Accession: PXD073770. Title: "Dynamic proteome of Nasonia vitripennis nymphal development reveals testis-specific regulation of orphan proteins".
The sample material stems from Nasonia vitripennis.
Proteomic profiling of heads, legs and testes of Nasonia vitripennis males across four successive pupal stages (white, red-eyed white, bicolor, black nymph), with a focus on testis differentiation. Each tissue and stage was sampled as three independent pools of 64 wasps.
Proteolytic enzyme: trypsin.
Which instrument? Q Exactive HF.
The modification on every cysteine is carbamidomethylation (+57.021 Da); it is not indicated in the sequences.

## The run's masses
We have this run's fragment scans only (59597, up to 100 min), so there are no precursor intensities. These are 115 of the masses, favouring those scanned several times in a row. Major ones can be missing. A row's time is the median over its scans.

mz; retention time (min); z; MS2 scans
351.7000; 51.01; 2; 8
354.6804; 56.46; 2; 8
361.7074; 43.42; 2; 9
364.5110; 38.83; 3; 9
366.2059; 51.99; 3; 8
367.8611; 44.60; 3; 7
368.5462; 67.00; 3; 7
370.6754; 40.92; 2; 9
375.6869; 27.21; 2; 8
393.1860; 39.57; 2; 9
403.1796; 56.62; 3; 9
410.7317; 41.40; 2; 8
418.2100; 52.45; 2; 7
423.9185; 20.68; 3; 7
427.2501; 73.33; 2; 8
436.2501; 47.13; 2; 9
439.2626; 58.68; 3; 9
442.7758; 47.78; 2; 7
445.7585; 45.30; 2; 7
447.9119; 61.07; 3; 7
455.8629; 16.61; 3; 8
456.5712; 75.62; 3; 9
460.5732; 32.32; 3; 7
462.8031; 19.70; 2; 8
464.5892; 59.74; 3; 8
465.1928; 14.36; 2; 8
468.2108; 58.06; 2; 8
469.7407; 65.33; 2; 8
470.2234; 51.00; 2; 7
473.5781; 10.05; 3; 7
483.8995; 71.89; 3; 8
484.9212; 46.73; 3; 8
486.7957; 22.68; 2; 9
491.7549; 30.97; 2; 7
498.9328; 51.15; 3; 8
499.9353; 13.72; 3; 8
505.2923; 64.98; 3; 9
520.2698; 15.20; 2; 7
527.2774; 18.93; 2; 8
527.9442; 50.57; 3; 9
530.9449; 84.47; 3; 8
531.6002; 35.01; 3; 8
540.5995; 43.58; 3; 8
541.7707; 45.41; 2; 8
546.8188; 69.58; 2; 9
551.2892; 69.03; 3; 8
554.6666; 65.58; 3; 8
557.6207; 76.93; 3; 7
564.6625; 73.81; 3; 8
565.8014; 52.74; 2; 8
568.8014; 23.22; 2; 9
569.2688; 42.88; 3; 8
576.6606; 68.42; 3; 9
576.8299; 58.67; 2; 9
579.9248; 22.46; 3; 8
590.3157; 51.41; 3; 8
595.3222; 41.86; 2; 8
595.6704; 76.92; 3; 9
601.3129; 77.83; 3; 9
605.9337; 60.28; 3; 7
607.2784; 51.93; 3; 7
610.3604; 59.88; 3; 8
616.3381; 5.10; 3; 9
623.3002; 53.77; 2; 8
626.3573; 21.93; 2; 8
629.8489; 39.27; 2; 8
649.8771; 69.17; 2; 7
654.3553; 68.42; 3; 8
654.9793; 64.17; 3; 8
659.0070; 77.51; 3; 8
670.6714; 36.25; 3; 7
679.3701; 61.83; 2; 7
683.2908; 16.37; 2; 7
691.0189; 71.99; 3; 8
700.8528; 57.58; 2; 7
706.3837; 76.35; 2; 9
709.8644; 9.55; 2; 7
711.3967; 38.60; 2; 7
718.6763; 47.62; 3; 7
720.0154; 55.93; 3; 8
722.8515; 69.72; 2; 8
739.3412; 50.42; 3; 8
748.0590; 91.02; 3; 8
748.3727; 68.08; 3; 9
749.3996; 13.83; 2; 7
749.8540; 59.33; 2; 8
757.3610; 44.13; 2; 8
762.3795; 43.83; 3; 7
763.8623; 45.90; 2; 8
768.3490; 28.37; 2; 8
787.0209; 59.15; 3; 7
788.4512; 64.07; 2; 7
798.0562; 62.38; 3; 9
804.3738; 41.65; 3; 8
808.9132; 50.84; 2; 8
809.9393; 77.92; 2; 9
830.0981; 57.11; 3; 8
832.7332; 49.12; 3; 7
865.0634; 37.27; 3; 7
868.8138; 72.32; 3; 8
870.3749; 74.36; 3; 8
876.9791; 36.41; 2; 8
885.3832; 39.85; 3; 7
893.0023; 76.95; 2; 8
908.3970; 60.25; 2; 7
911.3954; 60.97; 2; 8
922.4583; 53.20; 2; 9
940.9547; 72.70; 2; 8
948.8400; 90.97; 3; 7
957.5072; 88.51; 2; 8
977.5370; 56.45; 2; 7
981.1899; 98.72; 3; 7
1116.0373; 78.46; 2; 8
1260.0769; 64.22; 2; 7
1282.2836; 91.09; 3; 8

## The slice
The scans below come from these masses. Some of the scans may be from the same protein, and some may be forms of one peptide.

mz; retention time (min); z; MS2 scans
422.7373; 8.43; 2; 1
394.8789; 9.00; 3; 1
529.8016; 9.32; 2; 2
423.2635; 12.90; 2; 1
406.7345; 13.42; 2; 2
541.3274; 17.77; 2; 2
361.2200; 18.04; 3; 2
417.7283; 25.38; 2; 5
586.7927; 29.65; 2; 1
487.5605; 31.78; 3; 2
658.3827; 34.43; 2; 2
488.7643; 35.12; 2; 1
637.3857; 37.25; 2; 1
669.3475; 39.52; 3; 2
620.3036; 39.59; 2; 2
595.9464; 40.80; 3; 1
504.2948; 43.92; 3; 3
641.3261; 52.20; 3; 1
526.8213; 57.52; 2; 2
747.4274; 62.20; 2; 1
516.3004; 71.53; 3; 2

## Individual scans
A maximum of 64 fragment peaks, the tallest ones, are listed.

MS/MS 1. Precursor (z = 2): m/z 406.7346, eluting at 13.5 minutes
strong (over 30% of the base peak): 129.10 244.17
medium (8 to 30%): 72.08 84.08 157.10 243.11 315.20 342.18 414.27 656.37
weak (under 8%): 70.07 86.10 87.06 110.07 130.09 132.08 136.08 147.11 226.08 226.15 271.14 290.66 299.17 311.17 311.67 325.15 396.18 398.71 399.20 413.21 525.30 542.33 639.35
Rank 1: GVNQVAPK
Confidence: confident
Alternative assignments: none
From: Large ribosomal subunit protein uL30 (100122272, A0A7M7QV56)
Fragment matches: 70.07 (imm P); 72.08 (imm V); 84.08 (imm K-17); 87.06 (imm N); 129.10 (a2); 130.09 (y1-17); 147.11 (y1); 157.10 (b2); 226.15 (y2-18); 243.11 (NQ internal); 244.17 (y2); 271.14 (b3); 299.17 (QVA internal); 315.20 (y3); 342.18 (VNQ internal); 399.20 (b4); 413.21 (NQVA internal); 414.27 (y4); 525.30 (y5-17); 542.33 (y5); 639.35 (y6-17); 656.37 (y6)

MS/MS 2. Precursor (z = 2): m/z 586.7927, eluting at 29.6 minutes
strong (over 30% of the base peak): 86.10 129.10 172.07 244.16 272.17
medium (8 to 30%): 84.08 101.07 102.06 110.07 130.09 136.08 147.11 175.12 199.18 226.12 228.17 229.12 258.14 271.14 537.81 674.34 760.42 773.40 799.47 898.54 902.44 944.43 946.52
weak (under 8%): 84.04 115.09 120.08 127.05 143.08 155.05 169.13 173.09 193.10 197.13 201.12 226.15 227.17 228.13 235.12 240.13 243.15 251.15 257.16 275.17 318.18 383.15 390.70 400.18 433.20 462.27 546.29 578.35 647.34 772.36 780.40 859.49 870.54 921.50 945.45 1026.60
Rank 1: GNVEVTVDDPK
Confidence: confident
Alternative assignments: none
From: Calponin-homology (CH) domain-containing protein (A0A7M7QGZ6)
Fragment matches: 84.04 (imm E-18); 84.08 (imm K-17); 102.06 (imm E); 129.10 (y1-18); 130.09 (y1-17); 147.11 (y1); 155.05 (b2-17); 172.07 (b2); 226.15 (y2-18); 243.15 (a3); 244.16 (y2); 271.14 (b3); 383.15 (b4-17); 400.18 (b4); 674.34 (y6); 773.40 (y7); 902.44 (y8)

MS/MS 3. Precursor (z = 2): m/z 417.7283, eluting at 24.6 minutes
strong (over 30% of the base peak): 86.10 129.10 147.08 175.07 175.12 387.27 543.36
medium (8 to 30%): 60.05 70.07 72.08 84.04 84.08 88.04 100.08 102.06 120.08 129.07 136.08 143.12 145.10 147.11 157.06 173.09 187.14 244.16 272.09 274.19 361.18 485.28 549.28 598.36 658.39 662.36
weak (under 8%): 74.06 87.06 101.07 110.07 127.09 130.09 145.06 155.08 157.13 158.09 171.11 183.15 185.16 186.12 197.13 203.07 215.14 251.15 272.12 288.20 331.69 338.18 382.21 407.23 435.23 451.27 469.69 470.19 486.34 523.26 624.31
Rank 1: ATINM(+15.99)LR
Confidence: confident
Alternative assignments: none
From: Large ribosomal subunit protein uL30 (100122272, A0A7M7QV56)
Fragment matches: 74.06 (imm T); 86.10 (imm L/I); 87.06 (imm N); 145.10 (a2); 155.08 (b2-18); 158.09 (y1-17); 173.09 (b2); 175.12 (y1); 288.20 (y2); 331.69 (y5^2); 382.21 (y6^2); 435.23 (y3); 485.28 (y4-64); 549.28 (y4); 598.36 (y5-64); 662.36 (y5)
Probably mixed in: SSDGVLVR/2 at m/z 416.73, with 175.07 (b2); 274.19 (y2); 387.27 (y3); 486.34 (y4); 543.36 (y5); 658.39 (y6)

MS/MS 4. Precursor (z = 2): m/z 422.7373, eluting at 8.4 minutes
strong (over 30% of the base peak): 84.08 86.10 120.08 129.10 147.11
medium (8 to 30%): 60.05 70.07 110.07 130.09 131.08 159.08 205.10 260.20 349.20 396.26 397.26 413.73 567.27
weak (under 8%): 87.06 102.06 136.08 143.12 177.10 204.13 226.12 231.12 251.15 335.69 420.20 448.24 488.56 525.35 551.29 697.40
Rank 1: FGDKHIK
Confidence: confident
Alternative assignments: none
From: Calponin-homology (CH) domain-containing protein (A0A7M7QGZ6)
Fragment matches: 84.08 (imm K-17); 86.10 (imm L/I); 110.07 (imm H); 120.08 (imm F); 129.10 (y1-18); 130.09 (y1-17); 147.11 (y1); 177.10 (a2); 205.10 (b2); 251.15 (HI internal); 260.20 (y2); 349.20 (y6^2); 397.26 (y3); 413.73 (precursor-18^2); 525.35 (y4); 567.27 (b5-18); 697.40 (y6)

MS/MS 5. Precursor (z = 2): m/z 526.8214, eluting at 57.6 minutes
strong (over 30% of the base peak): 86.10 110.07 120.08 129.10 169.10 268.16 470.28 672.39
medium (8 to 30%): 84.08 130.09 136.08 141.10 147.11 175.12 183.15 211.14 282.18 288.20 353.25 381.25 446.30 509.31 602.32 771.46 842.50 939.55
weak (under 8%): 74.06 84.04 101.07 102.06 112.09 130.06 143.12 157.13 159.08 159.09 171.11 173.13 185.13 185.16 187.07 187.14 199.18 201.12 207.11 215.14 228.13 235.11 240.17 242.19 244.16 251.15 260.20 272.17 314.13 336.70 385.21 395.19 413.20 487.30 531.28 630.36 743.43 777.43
Rank 1: LPAVPESVLK
Confidence: confident
Alternative assignments: none
From: Large ribosomal subunit protein uL30 (100122272, A0A7M7QV56)
Fragment matches: 84.04 (imm E-18); 84.08 (imm K-17); 86.10 (imm L/I); 102.06 (imm E); 129.10 (y1-18); 130.09 (y1-17); 141.10 (PA-28 internal); 143.12 (AV-28 internal); 147.11 (y1); 169.10 (PA internal); 171.11 (AV internal); 183.15 (a2); 211.14 (b2); 242.19 (y2-18); 260.20 (y2); 268.16 (PAV internal); 282.18 (b3); 314.13 (PES internal); 336.70 (y6^2); 353.25 (a4); 381.25 (b4); 413.20 (VPES internal); 446.30 (y4); 470.28 (y9^2); 672.39 (y6); 771.46 (y7); 842.50 (y8); 939.55 (y9)

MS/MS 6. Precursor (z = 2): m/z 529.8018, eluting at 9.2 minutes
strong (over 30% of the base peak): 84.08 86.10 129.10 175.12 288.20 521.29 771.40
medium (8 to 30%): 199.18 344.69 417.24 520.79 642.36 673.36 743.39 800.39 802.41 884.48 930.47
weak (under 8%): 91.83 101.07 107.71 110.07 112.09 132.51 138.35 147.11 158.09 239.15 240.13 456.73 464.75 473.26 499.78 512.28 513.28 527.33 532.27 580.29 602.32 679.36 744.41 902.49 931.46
Rank 1: IKERDEIR
Confidence: confident
Alternative assignments: none
From: Large ribosomal subunit protein uL30 (100122272, A0A7M7QV56)
Fragment matches: 84.08 (imm K-17); 86.10 (imm L/I); 112.09 (imm R-17); 158.09 (y1-17); 175.12 (y1); 288.20 (y2); 344.69 (y5^2); 417.24 (y3); 464.75 (y7-17^2); 473.26 (y7^2); 520.79 (precursor-18^2); 521.29 (precursor-17^2); 527.33 (b4); 532.27 (y4); 642.36 (b5); 771.40 (b6); 800.39 (y6-17); 884.48 (b7)
Probably mixed in: KQEAAEINR/2 at m/z 529.78, with 602.32 (y5); 673.36 (y6); 802.41 (y7); 930.47 (y8)

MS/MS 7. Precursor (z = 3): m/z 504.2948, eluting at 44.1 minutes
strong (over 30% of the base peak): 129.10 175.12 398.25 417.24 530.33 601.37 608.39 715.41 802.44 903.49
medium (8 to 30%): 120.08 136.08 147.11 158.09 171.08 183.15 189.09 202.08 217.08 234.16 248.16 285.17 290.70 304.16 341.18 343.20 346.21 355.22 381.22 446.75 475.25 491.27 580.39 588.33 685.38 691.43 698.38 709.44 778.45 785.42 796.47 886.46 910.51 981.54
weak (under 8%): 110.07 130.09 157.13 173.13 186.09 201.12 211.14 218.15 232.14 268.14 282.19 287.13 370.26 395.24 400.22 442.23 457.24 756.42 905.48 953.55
Rank 1: QRIPITSNAIIER
Confidence: confident
Alternative assignments: none
From: Large ribosomal subunit protein uL30 (100122272, A0A7M7QV56)
Fragment matches: 158.09 (y1-17); 171.08 (TS-18 internal); 175.12 (y1); 183.15 (IP-28 internal); 186.09 (NA internal); 189.09 (TS internal); 202.08 (SN internal); 211.14 (IP internal); 248.16 (b4^2); 268.14 (b2-17); 285.17 (b2); 287.13 (y2-17); 304.16 (y2); 355.22 (b6^2); 370.26 (a3); 381.22 (b3-17); 398.25 (b3); 400.22 (y3-17); 417.24 (y3); 446.75 (b8-18^2); 491.27 (b9^2); 530.33 (y4); 580.39 (a5); 601.37 (y5); 608.39 (b5); 691.43 (b6-18); 698.38 (y6-17); 709.44 (b6); 715.41 (y6); 778.45 (b7-18); 785.42 (y7-17); 796.47 (b7); 802.44 (y7); 886.46 (y8-17); 903.49 (y8); 910.51 (b8); 953.55 (a9); 981.54 (b9)

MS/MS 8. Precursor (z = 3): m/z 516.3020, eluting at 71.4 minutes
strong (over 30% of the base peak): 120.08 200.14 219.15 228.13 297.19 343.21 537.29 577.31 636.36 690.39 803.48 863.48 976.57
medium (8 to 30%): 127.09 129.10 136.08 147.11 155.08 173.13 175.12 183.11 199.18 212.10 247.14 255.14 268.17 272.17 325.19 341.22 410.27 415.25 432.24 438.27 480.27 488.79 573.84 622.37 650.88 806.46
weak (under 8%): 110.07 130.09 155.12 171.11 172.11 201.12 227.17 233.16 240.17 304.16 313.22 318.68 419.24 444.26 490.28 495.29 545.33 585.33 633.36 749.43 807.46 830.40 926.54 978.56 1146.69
Rank 1: VFGPGLLGGIVGHPAR
Confidence: confident
Alternative assignments: none
From: Calponin-homology (CH) domain-containing protein (A0A7M7QGZ6)
Fragment matches: 110.07 (imm H); 120.08 (imm F); 127.09 (GP-28 internal); 155.08 (GP internal); 171.11 (GL internal); 172.11 (y3^2); 175.12 (y1); 199.18 (LL-28 internal); 212.10 (GPG internal); 219.15 (a2); 227.17 (LL internal); 247.14 (b2); 268.17 (PGL internal); 304.16 (b3); 318.68 (y6^2); 325.19 (GPGL internal); 343.21 (y3); 415.25 (y13^3); 432.24 (y9^2); 438.27 (PGLLG internal); 480.27 (y4); 488.79 (y10^2); 495.29 (PGLLGG internal); 537.29 (y5); 545.33 (y11^2); 573.84 (y12^2); 622.37 (y13^2); 636.36 (y6); 650.88 (y14^2); 749.43 (y7); 806.46 (y8); 863.48 (y9); 976.57 (y10)
Probably mixed in: NLILSAFPR/2 at m/z 515.81, with 228.13 (b2); 272.17 (y2); 341.22 (b3); 419.24 (y3); 490.28 (y4); 577.31 (y5); 690.39 (y6); 803.48 (y7)

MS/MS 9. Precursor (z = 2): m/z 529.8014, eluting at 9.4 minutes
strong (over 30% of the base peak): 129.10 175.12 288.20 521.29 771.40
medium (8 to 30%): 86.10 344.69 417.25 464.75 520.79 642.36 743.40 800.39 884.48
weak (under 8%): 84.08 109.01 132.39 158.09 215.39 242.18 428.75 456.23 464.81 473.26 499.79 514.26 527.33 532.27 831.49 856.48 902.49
Same precursor as scan 6 and at about the same time. Recurring here: scan 6's b6, b7, y1, y2, y3, y4, y5^2 and y7^2.
Rank 1: IKERDEIR
Confidence: confident
Alternative assignments: none
From: Large ribosomal subunit protein uL30 (100122272, A0A7M7QV56)
Fragment matches: 84.08 (imm K-17); 86.10 (imm L/I); 158.09 (y1-17); 175.12 (y1); 242.18 (b2); 288.20 (y2); 344.69 (y5^2); 417.25 (y3); 464.75 (y7-17^2); 473.26 (y7^2); 514.26 (y4-18); 520.79 (precursor-18^2); 521.29 (precursor-17^2); 527.33 (b4); 532.27 (y4); 642.36 (b5); 743.40 (a6); 771.40 (b6); 800.39 (y6-17); 884.48 (b7)

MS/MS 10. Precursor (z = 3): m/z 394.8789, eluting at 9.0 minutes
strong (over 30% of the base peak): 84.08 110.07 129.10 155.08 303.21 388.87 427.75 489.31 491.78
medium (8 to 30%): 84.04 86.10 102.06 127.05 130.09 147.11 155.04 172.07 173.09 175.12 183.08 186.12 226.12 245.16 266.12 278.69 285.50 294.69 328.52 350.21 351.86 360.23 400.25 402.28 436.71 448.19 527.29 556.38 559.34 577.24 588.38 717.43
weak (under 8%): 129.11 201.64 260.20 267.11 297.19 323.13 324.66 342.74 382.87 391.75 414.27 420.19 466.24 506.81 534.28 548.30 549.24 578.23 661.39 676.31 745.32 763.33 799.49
Rank 1: EAGAHEVSVKR
Confidence: confident
Alternative assignments: none
From: Calponin-homology (CH) domain-containing protein (A0A7M7QGZ6)
Fragment matches: 84.04 (imm E-18); 84.08 (imm K-17); 102.06 (a1); 110.07 (imm H); 129.11 (imm R); 173.09 (a2); 175.12 (y1); 183.08 (b2-18); 201.64 (y3^2); 245.16 (y4^2); 266.12 (GAH internal); 267.11 (HE internal); 294.69 (y5^2); 303.21 (y2); 350.21 (y6-18^2); 351.86 (y10^3); 388.87 (precursor-18^3); 402.28 (y3); 414.27 (VSVK internal); 427.75 (y7^2); 448.19 (b5-18); 489.31 (y4); 491.78 (y9^2); 527.29 (y10^2); 577.24 (b6-18); 588.38 (y5); 676.31 (b7-18); 717.43 (y6); 763.33 (b8-18)

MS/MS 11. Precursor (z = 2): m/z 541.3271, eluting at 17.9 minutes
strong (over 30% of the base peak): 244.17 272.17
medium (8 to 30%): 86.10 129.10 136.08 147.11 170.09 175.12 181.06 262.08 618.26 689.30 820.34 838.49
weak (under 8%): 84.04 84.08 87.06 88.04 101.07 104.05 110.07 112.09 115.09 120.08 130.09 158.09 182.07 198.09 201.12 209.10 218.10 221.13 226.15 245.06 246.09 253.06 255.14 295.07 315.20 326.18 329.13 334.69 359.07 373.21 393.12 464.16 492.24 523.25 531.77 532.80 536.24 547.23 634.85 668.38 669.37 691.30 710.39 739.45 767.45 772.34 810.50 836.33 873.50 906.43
Compared with scan 1, this peptide measures about 269.18 Da heavier. Recurring here: scan 1's y1, y2 and y3. Moved by the same mass: that scan's b4 to 668.38 (b6 here).
Rank 1: IRGVNQVAPK
Confidence: probable
Alternative assignments: none
From: Large ribosomal subunit protein uL30 (100122272, A0A7M7QV56)
Fragment matches: 84.04 (imm Q-17); 84.08 (imm K-17); 86.10 (imm L/I); 87.06 (imm N); 101.07 (imm Q); 112.09 (imm R-17); 129.10 (y1-18); 130.09 (y1-17); 147.11 (y1); 226.15 (y2-18); 244.17 (y2); 315.20 (y3); 326.18 (b6-17^2); 334.69 (b6^2); 668.38 (b6); 739.45 (a7); 767.45 (b7); 838.49 (b8)
Probably mixed in: NM(+15.99)MAACDPR/2 at m/z 541.21, with 175.12 (y1); 262.08 (b2); 272.17 (y2); 393.12 (b3); 464.16 (b4); 547.23 (y4); 618.26 (y5); 689.30 (y6); 820.34 (y7)

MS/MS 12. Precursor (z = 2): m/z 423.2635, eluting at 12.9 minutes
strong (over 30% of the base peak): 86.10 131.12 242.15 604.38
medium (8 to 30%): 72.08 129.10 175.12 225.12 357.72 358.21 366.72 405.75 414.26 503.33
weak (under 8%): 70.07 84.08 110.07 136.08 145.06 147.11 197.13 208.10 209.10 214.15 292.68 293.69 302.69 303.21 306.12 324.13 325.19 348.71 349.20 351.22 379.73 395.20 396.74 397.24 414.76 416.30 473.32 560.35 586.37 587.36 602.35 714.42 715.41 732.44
Rank 1: LQTSIKR
Confidence: confident
Alternative assignments: none
From: Large ribosomal subunit protein uL30 (100122272, A0A7M7QV56)
Fragment matches: 84.08 (imm K-17); 86.10 (imm L/I); 175.12 (y1); 214.15 (a2); 225.12 (b2-17); 242.15 (b2); 293.69 (y5-18^2); 302.69 (y5^2); 303.21 (y2); 325.19 (b3-18); 357.72 (y6-18^2); 358.21 (y6-17^2); 366.72 (y6^2); 414.26 (precursor-18^2); 416.30 (y3); 503.33 (y4); 586.37 (y5-18); 604.38 (y5); 714.42 (y6-18); 715.41 (y6-17); 732.44 (y6)

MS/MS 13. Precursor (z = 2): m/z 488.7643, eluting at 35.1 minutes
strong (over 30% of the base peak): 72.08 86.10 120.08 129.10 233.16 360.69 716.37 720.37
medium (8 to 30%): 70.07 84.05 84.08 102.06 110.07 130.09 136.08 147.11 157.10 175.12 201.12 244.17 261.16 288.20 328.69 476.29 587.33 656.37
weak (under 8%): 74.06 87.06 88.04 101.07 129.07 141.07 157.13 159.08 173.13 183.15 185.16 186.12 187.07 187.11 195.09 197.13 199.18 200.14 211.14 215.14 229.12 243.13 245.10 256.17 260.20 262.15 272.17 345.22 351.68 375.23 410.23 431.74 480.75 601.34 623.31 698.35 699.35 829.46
Rank 1: FLENQGIR
Confidence: confident
Alternative assignments: none
From: Calponin-homology (CH) domain-containing protein (A0A7M7QGZ6)
Fragment matches: 84.05 (imm E-18); 86.10 (imm L/I); 87.06 (imm N); 101.07 (imm Q); 102.06 (imm E); 120.08 (imm F); 175.12 (y1); 233.16 (a2); 261.16 (b2); 288.20 (y2); 345.22 (y3); 587.33 (y5); 698.35 (y6-18); 699.35 (y6-17); 716.37 (y6); 829.46 (y7)

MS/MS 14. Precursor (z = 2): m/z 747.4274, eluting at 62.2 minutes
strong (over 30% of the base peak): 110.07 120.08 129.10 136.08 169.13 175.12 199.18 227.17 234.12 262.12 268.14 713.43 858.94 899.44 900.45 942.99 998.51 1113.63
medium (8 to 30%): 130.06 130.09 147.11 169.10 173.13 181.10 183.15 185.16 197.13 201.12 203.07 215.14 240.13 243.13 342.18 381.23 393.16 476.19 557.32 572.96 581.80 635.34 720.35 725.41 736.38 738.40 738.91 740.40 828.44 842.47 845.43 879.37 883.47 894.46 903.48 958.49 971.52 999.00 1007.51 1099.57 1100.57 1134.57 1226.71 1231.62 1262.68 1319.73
Relative to scan 7, the neutral mass is about 17.02 Da lighter. Recurring here: that scan's y1 and y8. Moved by the same mass: that scan's b2 to 268.14, b3 to 381.23.
Rank 1: (-17.03)-QRIPITSNAIIER
Confidence: probable
Alternative assignments: none
From: Large ribosomal subunit protein uL30 (100122272, A0A7M7QV56)
Fragment matches: 175.12 (y1); 268.14 (b2); 381.23 (b3); 557.32 (y10^2); 738.91 (precursor-17^2); 903.48 (y8); 1113.63 (y10); 1226.71 (y11); 1319.73 (b12)
Probably mixed in: ILEPAPVEEKYEEPQSLIR/3 at m/z 747.40, with 227.17 (b2); 713.43 (y6); 842.47 (y7); 971.52 (y8); 1134.57 (y9); 1262.68 (y10)

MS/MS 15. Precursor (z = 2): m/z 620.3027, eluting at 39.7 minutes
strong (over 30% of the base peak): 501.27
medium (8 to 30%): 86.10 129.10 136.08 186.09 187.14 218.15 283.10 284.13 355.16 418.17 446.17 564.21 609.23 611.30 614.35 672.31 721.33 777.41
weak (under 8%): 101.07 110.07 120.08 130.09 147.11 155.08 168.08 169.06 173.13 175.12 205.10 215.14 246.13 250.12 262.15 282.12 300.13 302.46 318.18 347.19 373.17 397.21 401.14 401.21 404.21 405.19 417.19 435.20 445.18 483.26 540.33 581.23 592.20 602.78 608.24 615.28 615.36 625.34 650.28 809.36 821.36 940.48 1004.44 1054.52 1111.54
Rank 1: QGNYYIPGEAK
Confidence: confident
Alternative assignments: none
From: Large ribosomal subunit protein uL30 (100122272, A0A7M7QV56)
Fragment matches: 86.10 (imm L/I); 101.07 (a1); 129.10 (y1-18); 130.09 (y1-17); 136.08 (imm Y); 147.11 (y1); 155.08 (PG internal); 168.08 (b2-18); 169.06 (b2-17); 186.09 (b2); 218.15 (y2); 282.12 (b3-18); 283.10 (b3-17); 300.13 (b3); 347.19 (y3); 355.16 (PGEA internal); 397.21 (IPGE internal); 404.21 (y4); 445.18 (b4-18); 446.17 (b4-17); 483.26 (y5-18); 501.27 (y5); 608.24 (b5-18); 609.23 (b5-17); 611.30 (precursor-18^2); 614.35 (y6); 721.33 (b6-18); 777.41 (y7); 940.48 (y8); 1004.44 (b9-18); 1054.52 (y9); 1111.54 (y10)

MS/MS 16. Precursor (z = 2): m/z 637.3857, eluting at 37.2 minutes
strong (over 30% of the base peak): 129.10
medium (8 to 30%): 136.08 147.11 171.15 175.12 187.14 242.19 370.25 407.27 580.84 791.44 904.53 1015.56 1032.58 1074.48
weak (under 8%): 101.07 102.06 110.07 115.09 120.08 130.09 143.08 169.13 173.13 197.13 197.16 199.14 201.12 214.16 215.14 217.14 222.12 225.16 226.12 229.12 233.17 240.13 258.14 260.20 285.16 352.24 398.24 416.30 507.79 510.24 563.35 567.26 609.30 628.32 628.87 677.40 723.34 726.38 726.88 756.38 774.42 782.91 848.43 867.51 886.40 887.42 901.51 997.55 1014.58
Rank 1: LKQINNGVFIK
Confidence: confident
Alternative assignments: none
From: Large ribosomal subunit protein uL30 (100122272, A0A7M7QV56)
Fragment matches: 101.07 (imm Q); 120.08 (imm F); 129.10 (y1-18); 130.09 (y1-17); 147.11 (y1); 225.16 (b2-17); 242.19 (b2); 260.20 (y2); 352.24 (b3-18); 370.25 (b3); 407.27 (y3); 507.79 (b9^2); 563.35 (y5); 580.84 (y10^2); 628.87 (precursor-17^2); 677.40 (y6); 774.42 (y7-17); 791.44 (y7); 867.51 (b8); 904.53 (y8); 997.55 (b9-17); 1014.58 (b9); 1015.56 (y9-17); 1032.58 (y9)

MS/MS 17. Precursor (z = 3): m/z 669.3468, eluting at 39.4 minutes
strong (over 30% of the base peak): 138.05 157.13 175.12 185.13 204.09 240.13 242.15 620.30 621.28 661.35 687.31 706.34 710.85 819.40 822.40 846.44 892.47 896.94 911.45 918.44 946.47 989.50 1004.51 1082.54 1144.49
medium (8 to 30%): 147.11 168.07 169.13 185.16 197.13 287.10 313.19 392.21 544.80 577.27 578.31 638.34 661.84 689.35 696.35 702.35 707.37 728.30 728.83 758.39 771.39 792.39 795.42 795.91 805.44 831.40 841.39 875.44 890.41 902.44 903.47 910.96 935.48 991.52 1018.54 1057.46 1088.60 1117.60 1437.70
Rank 1: YGGKDVPNSPVSVQSVSTGK
Confidence: confident
Alternative assignments: none
From: Calponin-homology (CH) domain-containing protein (A0A7M7QGZ6)
Fragment matches: 147.11 (y1); 392.21 (y4); 544.80 (y11^2); 578.31 (y6); 620.30 (b6); 689.35 (y7-17); 706.34 (b14-17^2); 792.39 (y16-17^2); 805.44 (y8); 831.40 (b8); 875.44 (y9-17); 892.47 (y9); 918.44 (b9); 991.52 (y10); 1088.60 (y11)

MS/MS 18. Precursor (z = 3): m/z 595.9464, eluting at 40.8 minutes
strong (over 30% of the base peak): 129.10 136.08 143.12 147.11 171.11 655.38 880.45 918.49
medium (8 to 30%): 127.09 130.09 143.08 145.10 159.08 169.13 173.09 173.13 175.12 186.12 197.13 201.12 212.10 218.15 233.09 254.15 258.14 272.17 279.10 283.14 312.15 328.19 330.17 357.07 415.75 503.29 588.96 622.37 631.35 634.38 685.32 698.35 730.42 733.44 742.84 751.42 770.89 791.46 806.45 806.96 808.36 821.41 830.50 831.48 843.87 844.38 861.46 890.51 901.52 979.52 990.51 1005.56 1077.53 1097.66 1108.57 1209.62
Rank 1: VAMDCTEVEEGYKVR
Confidence: probable
Alternative assignments: none
From: Calponin-homology (CH) domain-containing protein (A0A7M7QGZ6)
Fragment matches: 136.08 (imm Y); 143.12 (a2); 171.11 (b2); 175.12 (y1); 312.15 (TEV-18 internal); 330.17 (TEV internal); 622.37 (y5); 685.32 (y11^2); 742.84 (y12^2); 751.42 (y6); 808.36 (y13^2); 843.87 (y14^2); 844.38 (y14^2 iso1); 880.45 (y7); 979.52 (y8); 1108.57 (y9); 1209.62 (y10)

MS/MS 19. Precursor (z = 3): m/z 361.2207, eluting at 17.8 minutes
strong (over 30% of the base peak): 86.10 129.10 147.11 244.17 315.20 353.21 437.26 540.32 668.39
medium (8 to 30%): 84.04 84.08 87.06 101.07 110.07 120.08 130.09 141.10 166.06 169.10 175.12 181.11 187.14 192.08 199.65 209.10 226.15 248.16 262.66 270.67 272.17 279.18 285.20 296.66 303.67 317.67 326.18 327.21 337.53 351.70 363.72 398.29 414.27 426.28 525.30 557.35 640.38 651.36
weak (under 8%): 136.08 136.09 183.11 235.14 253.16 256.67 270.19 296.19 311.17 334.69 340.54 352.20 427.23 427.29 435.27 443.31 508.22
Same neutral mass as scan 11, in a different charge state and at about the same time. The peaks in common include that scan's b6, b6^2, y1, y2 and y3.
Rank 1: IRGVNQVAPK
Confidence: confident
Alternative assignments: none
From: Large ribosomal subunit protein uL30 (100122272, A0A7M7QV56)
Fragment matches: 84.04 (imm Q-17); 84.08 (imm K-17); 86.10 (imm L/I); 87.06 (imm N); 101.07 (imm Q); 129.10 (y1-18); 130.09 (y1-17); 141.10 (AP-28 internal); 147.11 (y1); 169.10 (AP internal); 226.15 (y2-18); 244.17 (y2); 253.16 (b2-17); 270.19 (b2); 270.67 (b5^2); 315.20 (y3); 326.18 (b6-17^2); 327.21 (b3); 334.69 (b6^2); 398.29 (a4); 414.27 (y4); 426.28 (b4); 525.30 (y5-17); 540.32 (b5); 640.38 (a6); 651.36 (b6-17); 668.39 (b6)

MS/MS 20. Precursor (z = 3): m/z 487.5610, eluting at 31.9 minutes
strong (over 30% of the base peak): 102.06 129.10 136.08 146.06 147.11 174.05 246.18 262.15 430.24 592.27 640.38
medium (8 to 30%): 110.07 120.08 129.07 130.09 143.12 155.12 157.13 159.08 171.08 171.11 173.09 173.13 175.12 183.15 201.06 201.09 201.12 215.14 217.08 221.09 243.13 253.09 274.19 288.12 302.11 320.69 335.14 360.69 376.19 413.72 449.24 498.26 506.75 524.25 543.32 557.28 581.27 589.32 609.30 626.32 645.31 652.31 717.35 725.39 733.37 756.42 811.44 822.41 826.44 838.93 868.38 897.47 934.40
Rank 1: TNTPTHFNVNCR
Confidence: probable
Alternative assignments: none
From: Calponin-homology (CH) domain-containing protein (A0A7M7QGZ6)
Fragment matches: 110.07 (imm H); 120.08 (imm F); 175.12 (y1); 506.75 (b9^2); 524.25 (y8^2); 652.31 (b6)

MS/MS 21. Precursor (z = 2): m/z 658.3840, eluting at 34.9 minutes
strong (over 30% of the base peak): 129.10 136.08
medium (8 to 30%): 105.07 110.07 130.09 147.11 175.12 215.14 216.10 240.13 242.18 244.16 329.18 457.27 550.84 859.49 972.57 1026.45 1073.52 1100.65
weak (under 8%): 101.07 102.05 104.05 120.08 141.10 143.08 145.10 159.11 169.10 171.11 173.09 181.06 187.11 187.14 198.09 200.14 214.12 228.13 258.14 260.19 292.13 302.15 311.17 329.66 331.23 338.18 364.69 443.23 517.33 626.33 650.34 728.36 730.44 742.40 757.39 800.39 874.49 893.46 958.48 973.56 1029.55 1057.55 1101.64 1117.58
Rank 1: SQKLENVSVALK
Confidence: confident
Alternative assignments: none
From: Calponin-homology (CH) domain-containing protein (A0A7M7QGZ6)
Fragment matches: 101.07 (imm Q); 102.05 (imm E); 129.10 (y1-18); 130.09 (y1-17); 147.11 (y1); 198.09 (b2-18); 216.10 (b2); 240.13 (SVA-18 internal); 242.18 (y2-18); 258.14 (SVA internal); 260.19 (y2); 331.23 (y3); 457.27 (b4); 517.33 (y5); 550.84 (y10^2); 730.44 (y7); 859.49 (y8); 972.57 (y9); 1100.65 (y10)

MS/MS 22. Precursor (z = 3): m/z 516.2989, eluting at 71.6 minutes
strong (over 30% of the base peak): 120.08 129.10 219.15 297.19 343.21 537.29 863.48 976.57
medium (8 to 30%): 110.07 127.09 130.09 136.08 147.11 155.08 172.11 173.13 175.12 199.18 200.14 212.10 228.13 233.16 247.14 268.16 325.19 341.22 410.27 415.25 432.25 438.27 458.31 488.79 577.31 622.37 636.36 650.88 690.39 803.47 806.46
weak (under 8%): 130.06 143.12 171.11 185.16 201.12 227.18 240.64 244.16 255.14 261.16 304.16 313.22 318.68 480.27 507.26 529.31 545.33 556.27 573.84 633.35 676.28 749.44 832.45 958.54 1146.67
The same precursor as scan 8 and at about the same time. The peaks in common include scan 8's y9^2, y10, y10^2, y11^2, y12^2, y13^2, y13^3 and y14^2.
Rank 1: VFGPGLLGGIVGHPAR
Confidence: confident
Alternative assignments: none
From: Calponin-homology (CH) domain-containing protein (A0A7M7QGZ6)
Fragment matches: 110.07 (imm H); 120.08 (imm F); 127.09 (GP-28 internal); 143.12 (GL-28 internal); 155.08 (GP internal); 171.11 (GL internal); 172.11 (y3^2); 175.12 (y1); 199.18 (LL-28 internal); 212.10 (GPG internal); 219.15 (a2); 227.18 (LL internal); 240.64 (y4^2); 247.14 (b2); 268.16 (PGL internal); 304.16 (b3); 318.68 (y6^2); 325.19 (GPGL internal); 343.21 (y3); 415.25 (y13^3); 432.25 (y9^2); 438.27 (PGLLG internal); 480.27 (y4); 488.79 (y10^2); 537.29 (y5); 545.33 (y11^2); 573.84 (y12^2); 622.37 (y13^2); 636.36 (y6); 650.88 (y14^2); 749.44 (y7); 806.46 (y8); 863.48 (y9); 976.57 (y10); 1146.67 (y12)
Probably mixed in: NLILSAFPR/2 at m/z 515.81, with 228.13 (b2); 341.22 (b3); 577.31 (y5); 690.39 (y6); 803.47 (y7)

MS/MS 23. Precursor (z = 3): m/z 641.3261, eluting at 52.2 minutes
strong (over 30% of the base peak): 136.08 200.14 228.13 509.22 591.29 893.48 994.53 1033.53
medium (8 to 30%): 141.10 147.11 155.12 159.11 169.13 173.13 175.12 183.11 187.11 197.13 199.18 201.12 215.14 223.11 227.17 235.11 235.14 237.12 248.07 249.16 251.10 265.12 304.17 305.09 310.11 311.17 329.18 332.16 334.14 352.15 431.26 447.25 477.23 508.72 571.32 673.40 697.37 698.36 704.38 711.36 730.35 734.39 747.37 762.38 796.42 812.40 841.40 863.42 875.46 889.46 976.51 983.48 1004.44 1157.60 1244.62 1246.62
Rank 1: NLTYSVSYTPVNEGLHK
Confidence: confident
Alternative assignments: none
From: Calponin-homology (CH) domain-containing protein (A0A7M7QGZ6)
Fragment matches: 136.08 (imm Y); 147.11 (y1); 159.11 (SV-28 internal); 169.13 (PV-28 internal); 187.11 (SV internal); 197.13 (PV internal); 200.14 (a2); 215.14 (LT internal); 223.11 (YS-28 internal); 228.13 (b2); 237.12 (TY-28 internal); 251.10 (YS internal); 265.12 (TY internal); 311.17 (b3-18); 329.18 (b3); 334.14 (TYS-18 internal); 352.15 (TYS internal); 447.25 (y8^2); 697.37 (y6); 747.37 (b7-18); 796.42 (y7); 893.48 (y8); 994.53 (y9); 1157.60 (y10); 1244.62 (y11)

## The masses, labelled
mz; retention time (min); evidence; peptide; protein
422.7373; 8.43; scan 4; FGDKHIK; Calponin-homology (CH) domain-containing protein (A0A7M7QGZ6)
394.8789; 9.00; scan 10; EAGAHEVSVKR; Calponin-homology (CH) domain-containing protein (A0A7M7QGZ6)
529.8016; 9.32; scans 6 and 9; IKERDEIR; Large ribosomal subunit protein uL30 (A0A7M7QV56)
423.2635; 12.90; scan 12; LQTSIKR; Large ribosomal subunit protein uL30 (A0A7M7QV56)
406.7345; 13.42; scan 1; GVNQVAPK; Large ribosomal subunit protein uL30 (A0A7M7QV56)
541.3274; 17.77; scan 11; IRGVNQVAPK; Large ribosomal subunit protein uL30 (A0A7M7QV56)
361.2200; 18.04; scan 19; IRGVNQVAPK; Large ribosomal subunit protein uL30 (A0A7M7QV56)
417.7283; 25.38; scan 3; ATINM(+15.99)LR; Large ribosomal subunit protein uL30 (A0A7M7QV56)
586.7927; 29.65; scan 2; GNVEVTVDDPK; Calponin-homology (CH) domain-containing protein (A0A7M7QGZ6)
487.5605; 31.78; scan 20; TNTPTHFNVNCR; Calponin-homology (CH) domain-containing protein (A0A7M7QGZ6)
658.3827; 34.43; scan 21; SQKLENVSVALK; Calponin-homology (CH) domain-containing protein (A0A7M7QGZ6)
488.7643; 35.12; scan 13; FLENQGIR; Calponin-homology (CH) domain-containing protein (A0A7M7QGZ6)
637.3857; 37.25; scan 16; LKQINNGVFIK; Large ribosomal subunit protein uL30 (A0A7M7QV56)
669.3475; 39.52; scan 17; YGGKDVPNSPVSVQSVSTGK; Calponin-homology (CH) domain-containing protein (A0A7M7QGZ6)
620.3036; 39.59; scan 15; QGNYYIPGEAK; Large ribosomal subunit protein uL30 (A0A7M7QV56)
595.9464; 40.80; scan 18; VAMDCTEVEEGYKVR; Calponin-homology (CH) domain-containing protein (A0A7M7QGZ6)
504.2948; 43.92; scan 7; QRIPITSNAIIER; Large ribosomal subunit protein uL30 (A0A7M7QV56)
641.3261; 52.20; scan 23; NLTYSVSYTPVNEGLHK; Calponin-homology (CH) domain-containing protein (A0A7M7QGZ6)
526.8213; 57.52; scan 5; LPAVPESVLK; Large ribosomal subunit protein uL30 (A0A7M7QV56)
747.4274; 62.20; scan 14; (-17.03)-QRIPITSNAIIER; Large ribosomal subunit protein uL30 (A0A7M7QV56)
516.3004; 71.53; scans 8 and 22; VFGPGLLGGIVGHPAR; Calponin-homology (CH) domain-containing protein (A0A7M7QGZ6)

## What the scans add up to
- Scans 1, 3, 5, 6, 7, 9, 11, 12, 14, 15, 16 and 19: 9 peptides of Large ribosomal subunit protein uL30 (100122272, A0A7M7QV56). These scans cover residues 31-40, 53-59, 83-90, 98-108, 115-124, 134-144, 148-154 and 185-197 of its 268 residues.
- Scans 2, 4, 8, 10, 13, 17, 18, 20, 21, 22 and 23: 10 peptides of Calponin-homology (CH) domain-containing protein (A0A7M7QGZ6). These scans cover residues 92-111, 305-315, 330-346, 572-587, 773-784, 1410-1429, 1721-1727, 1799-1809 and 2256-2270 of its 2429 residues.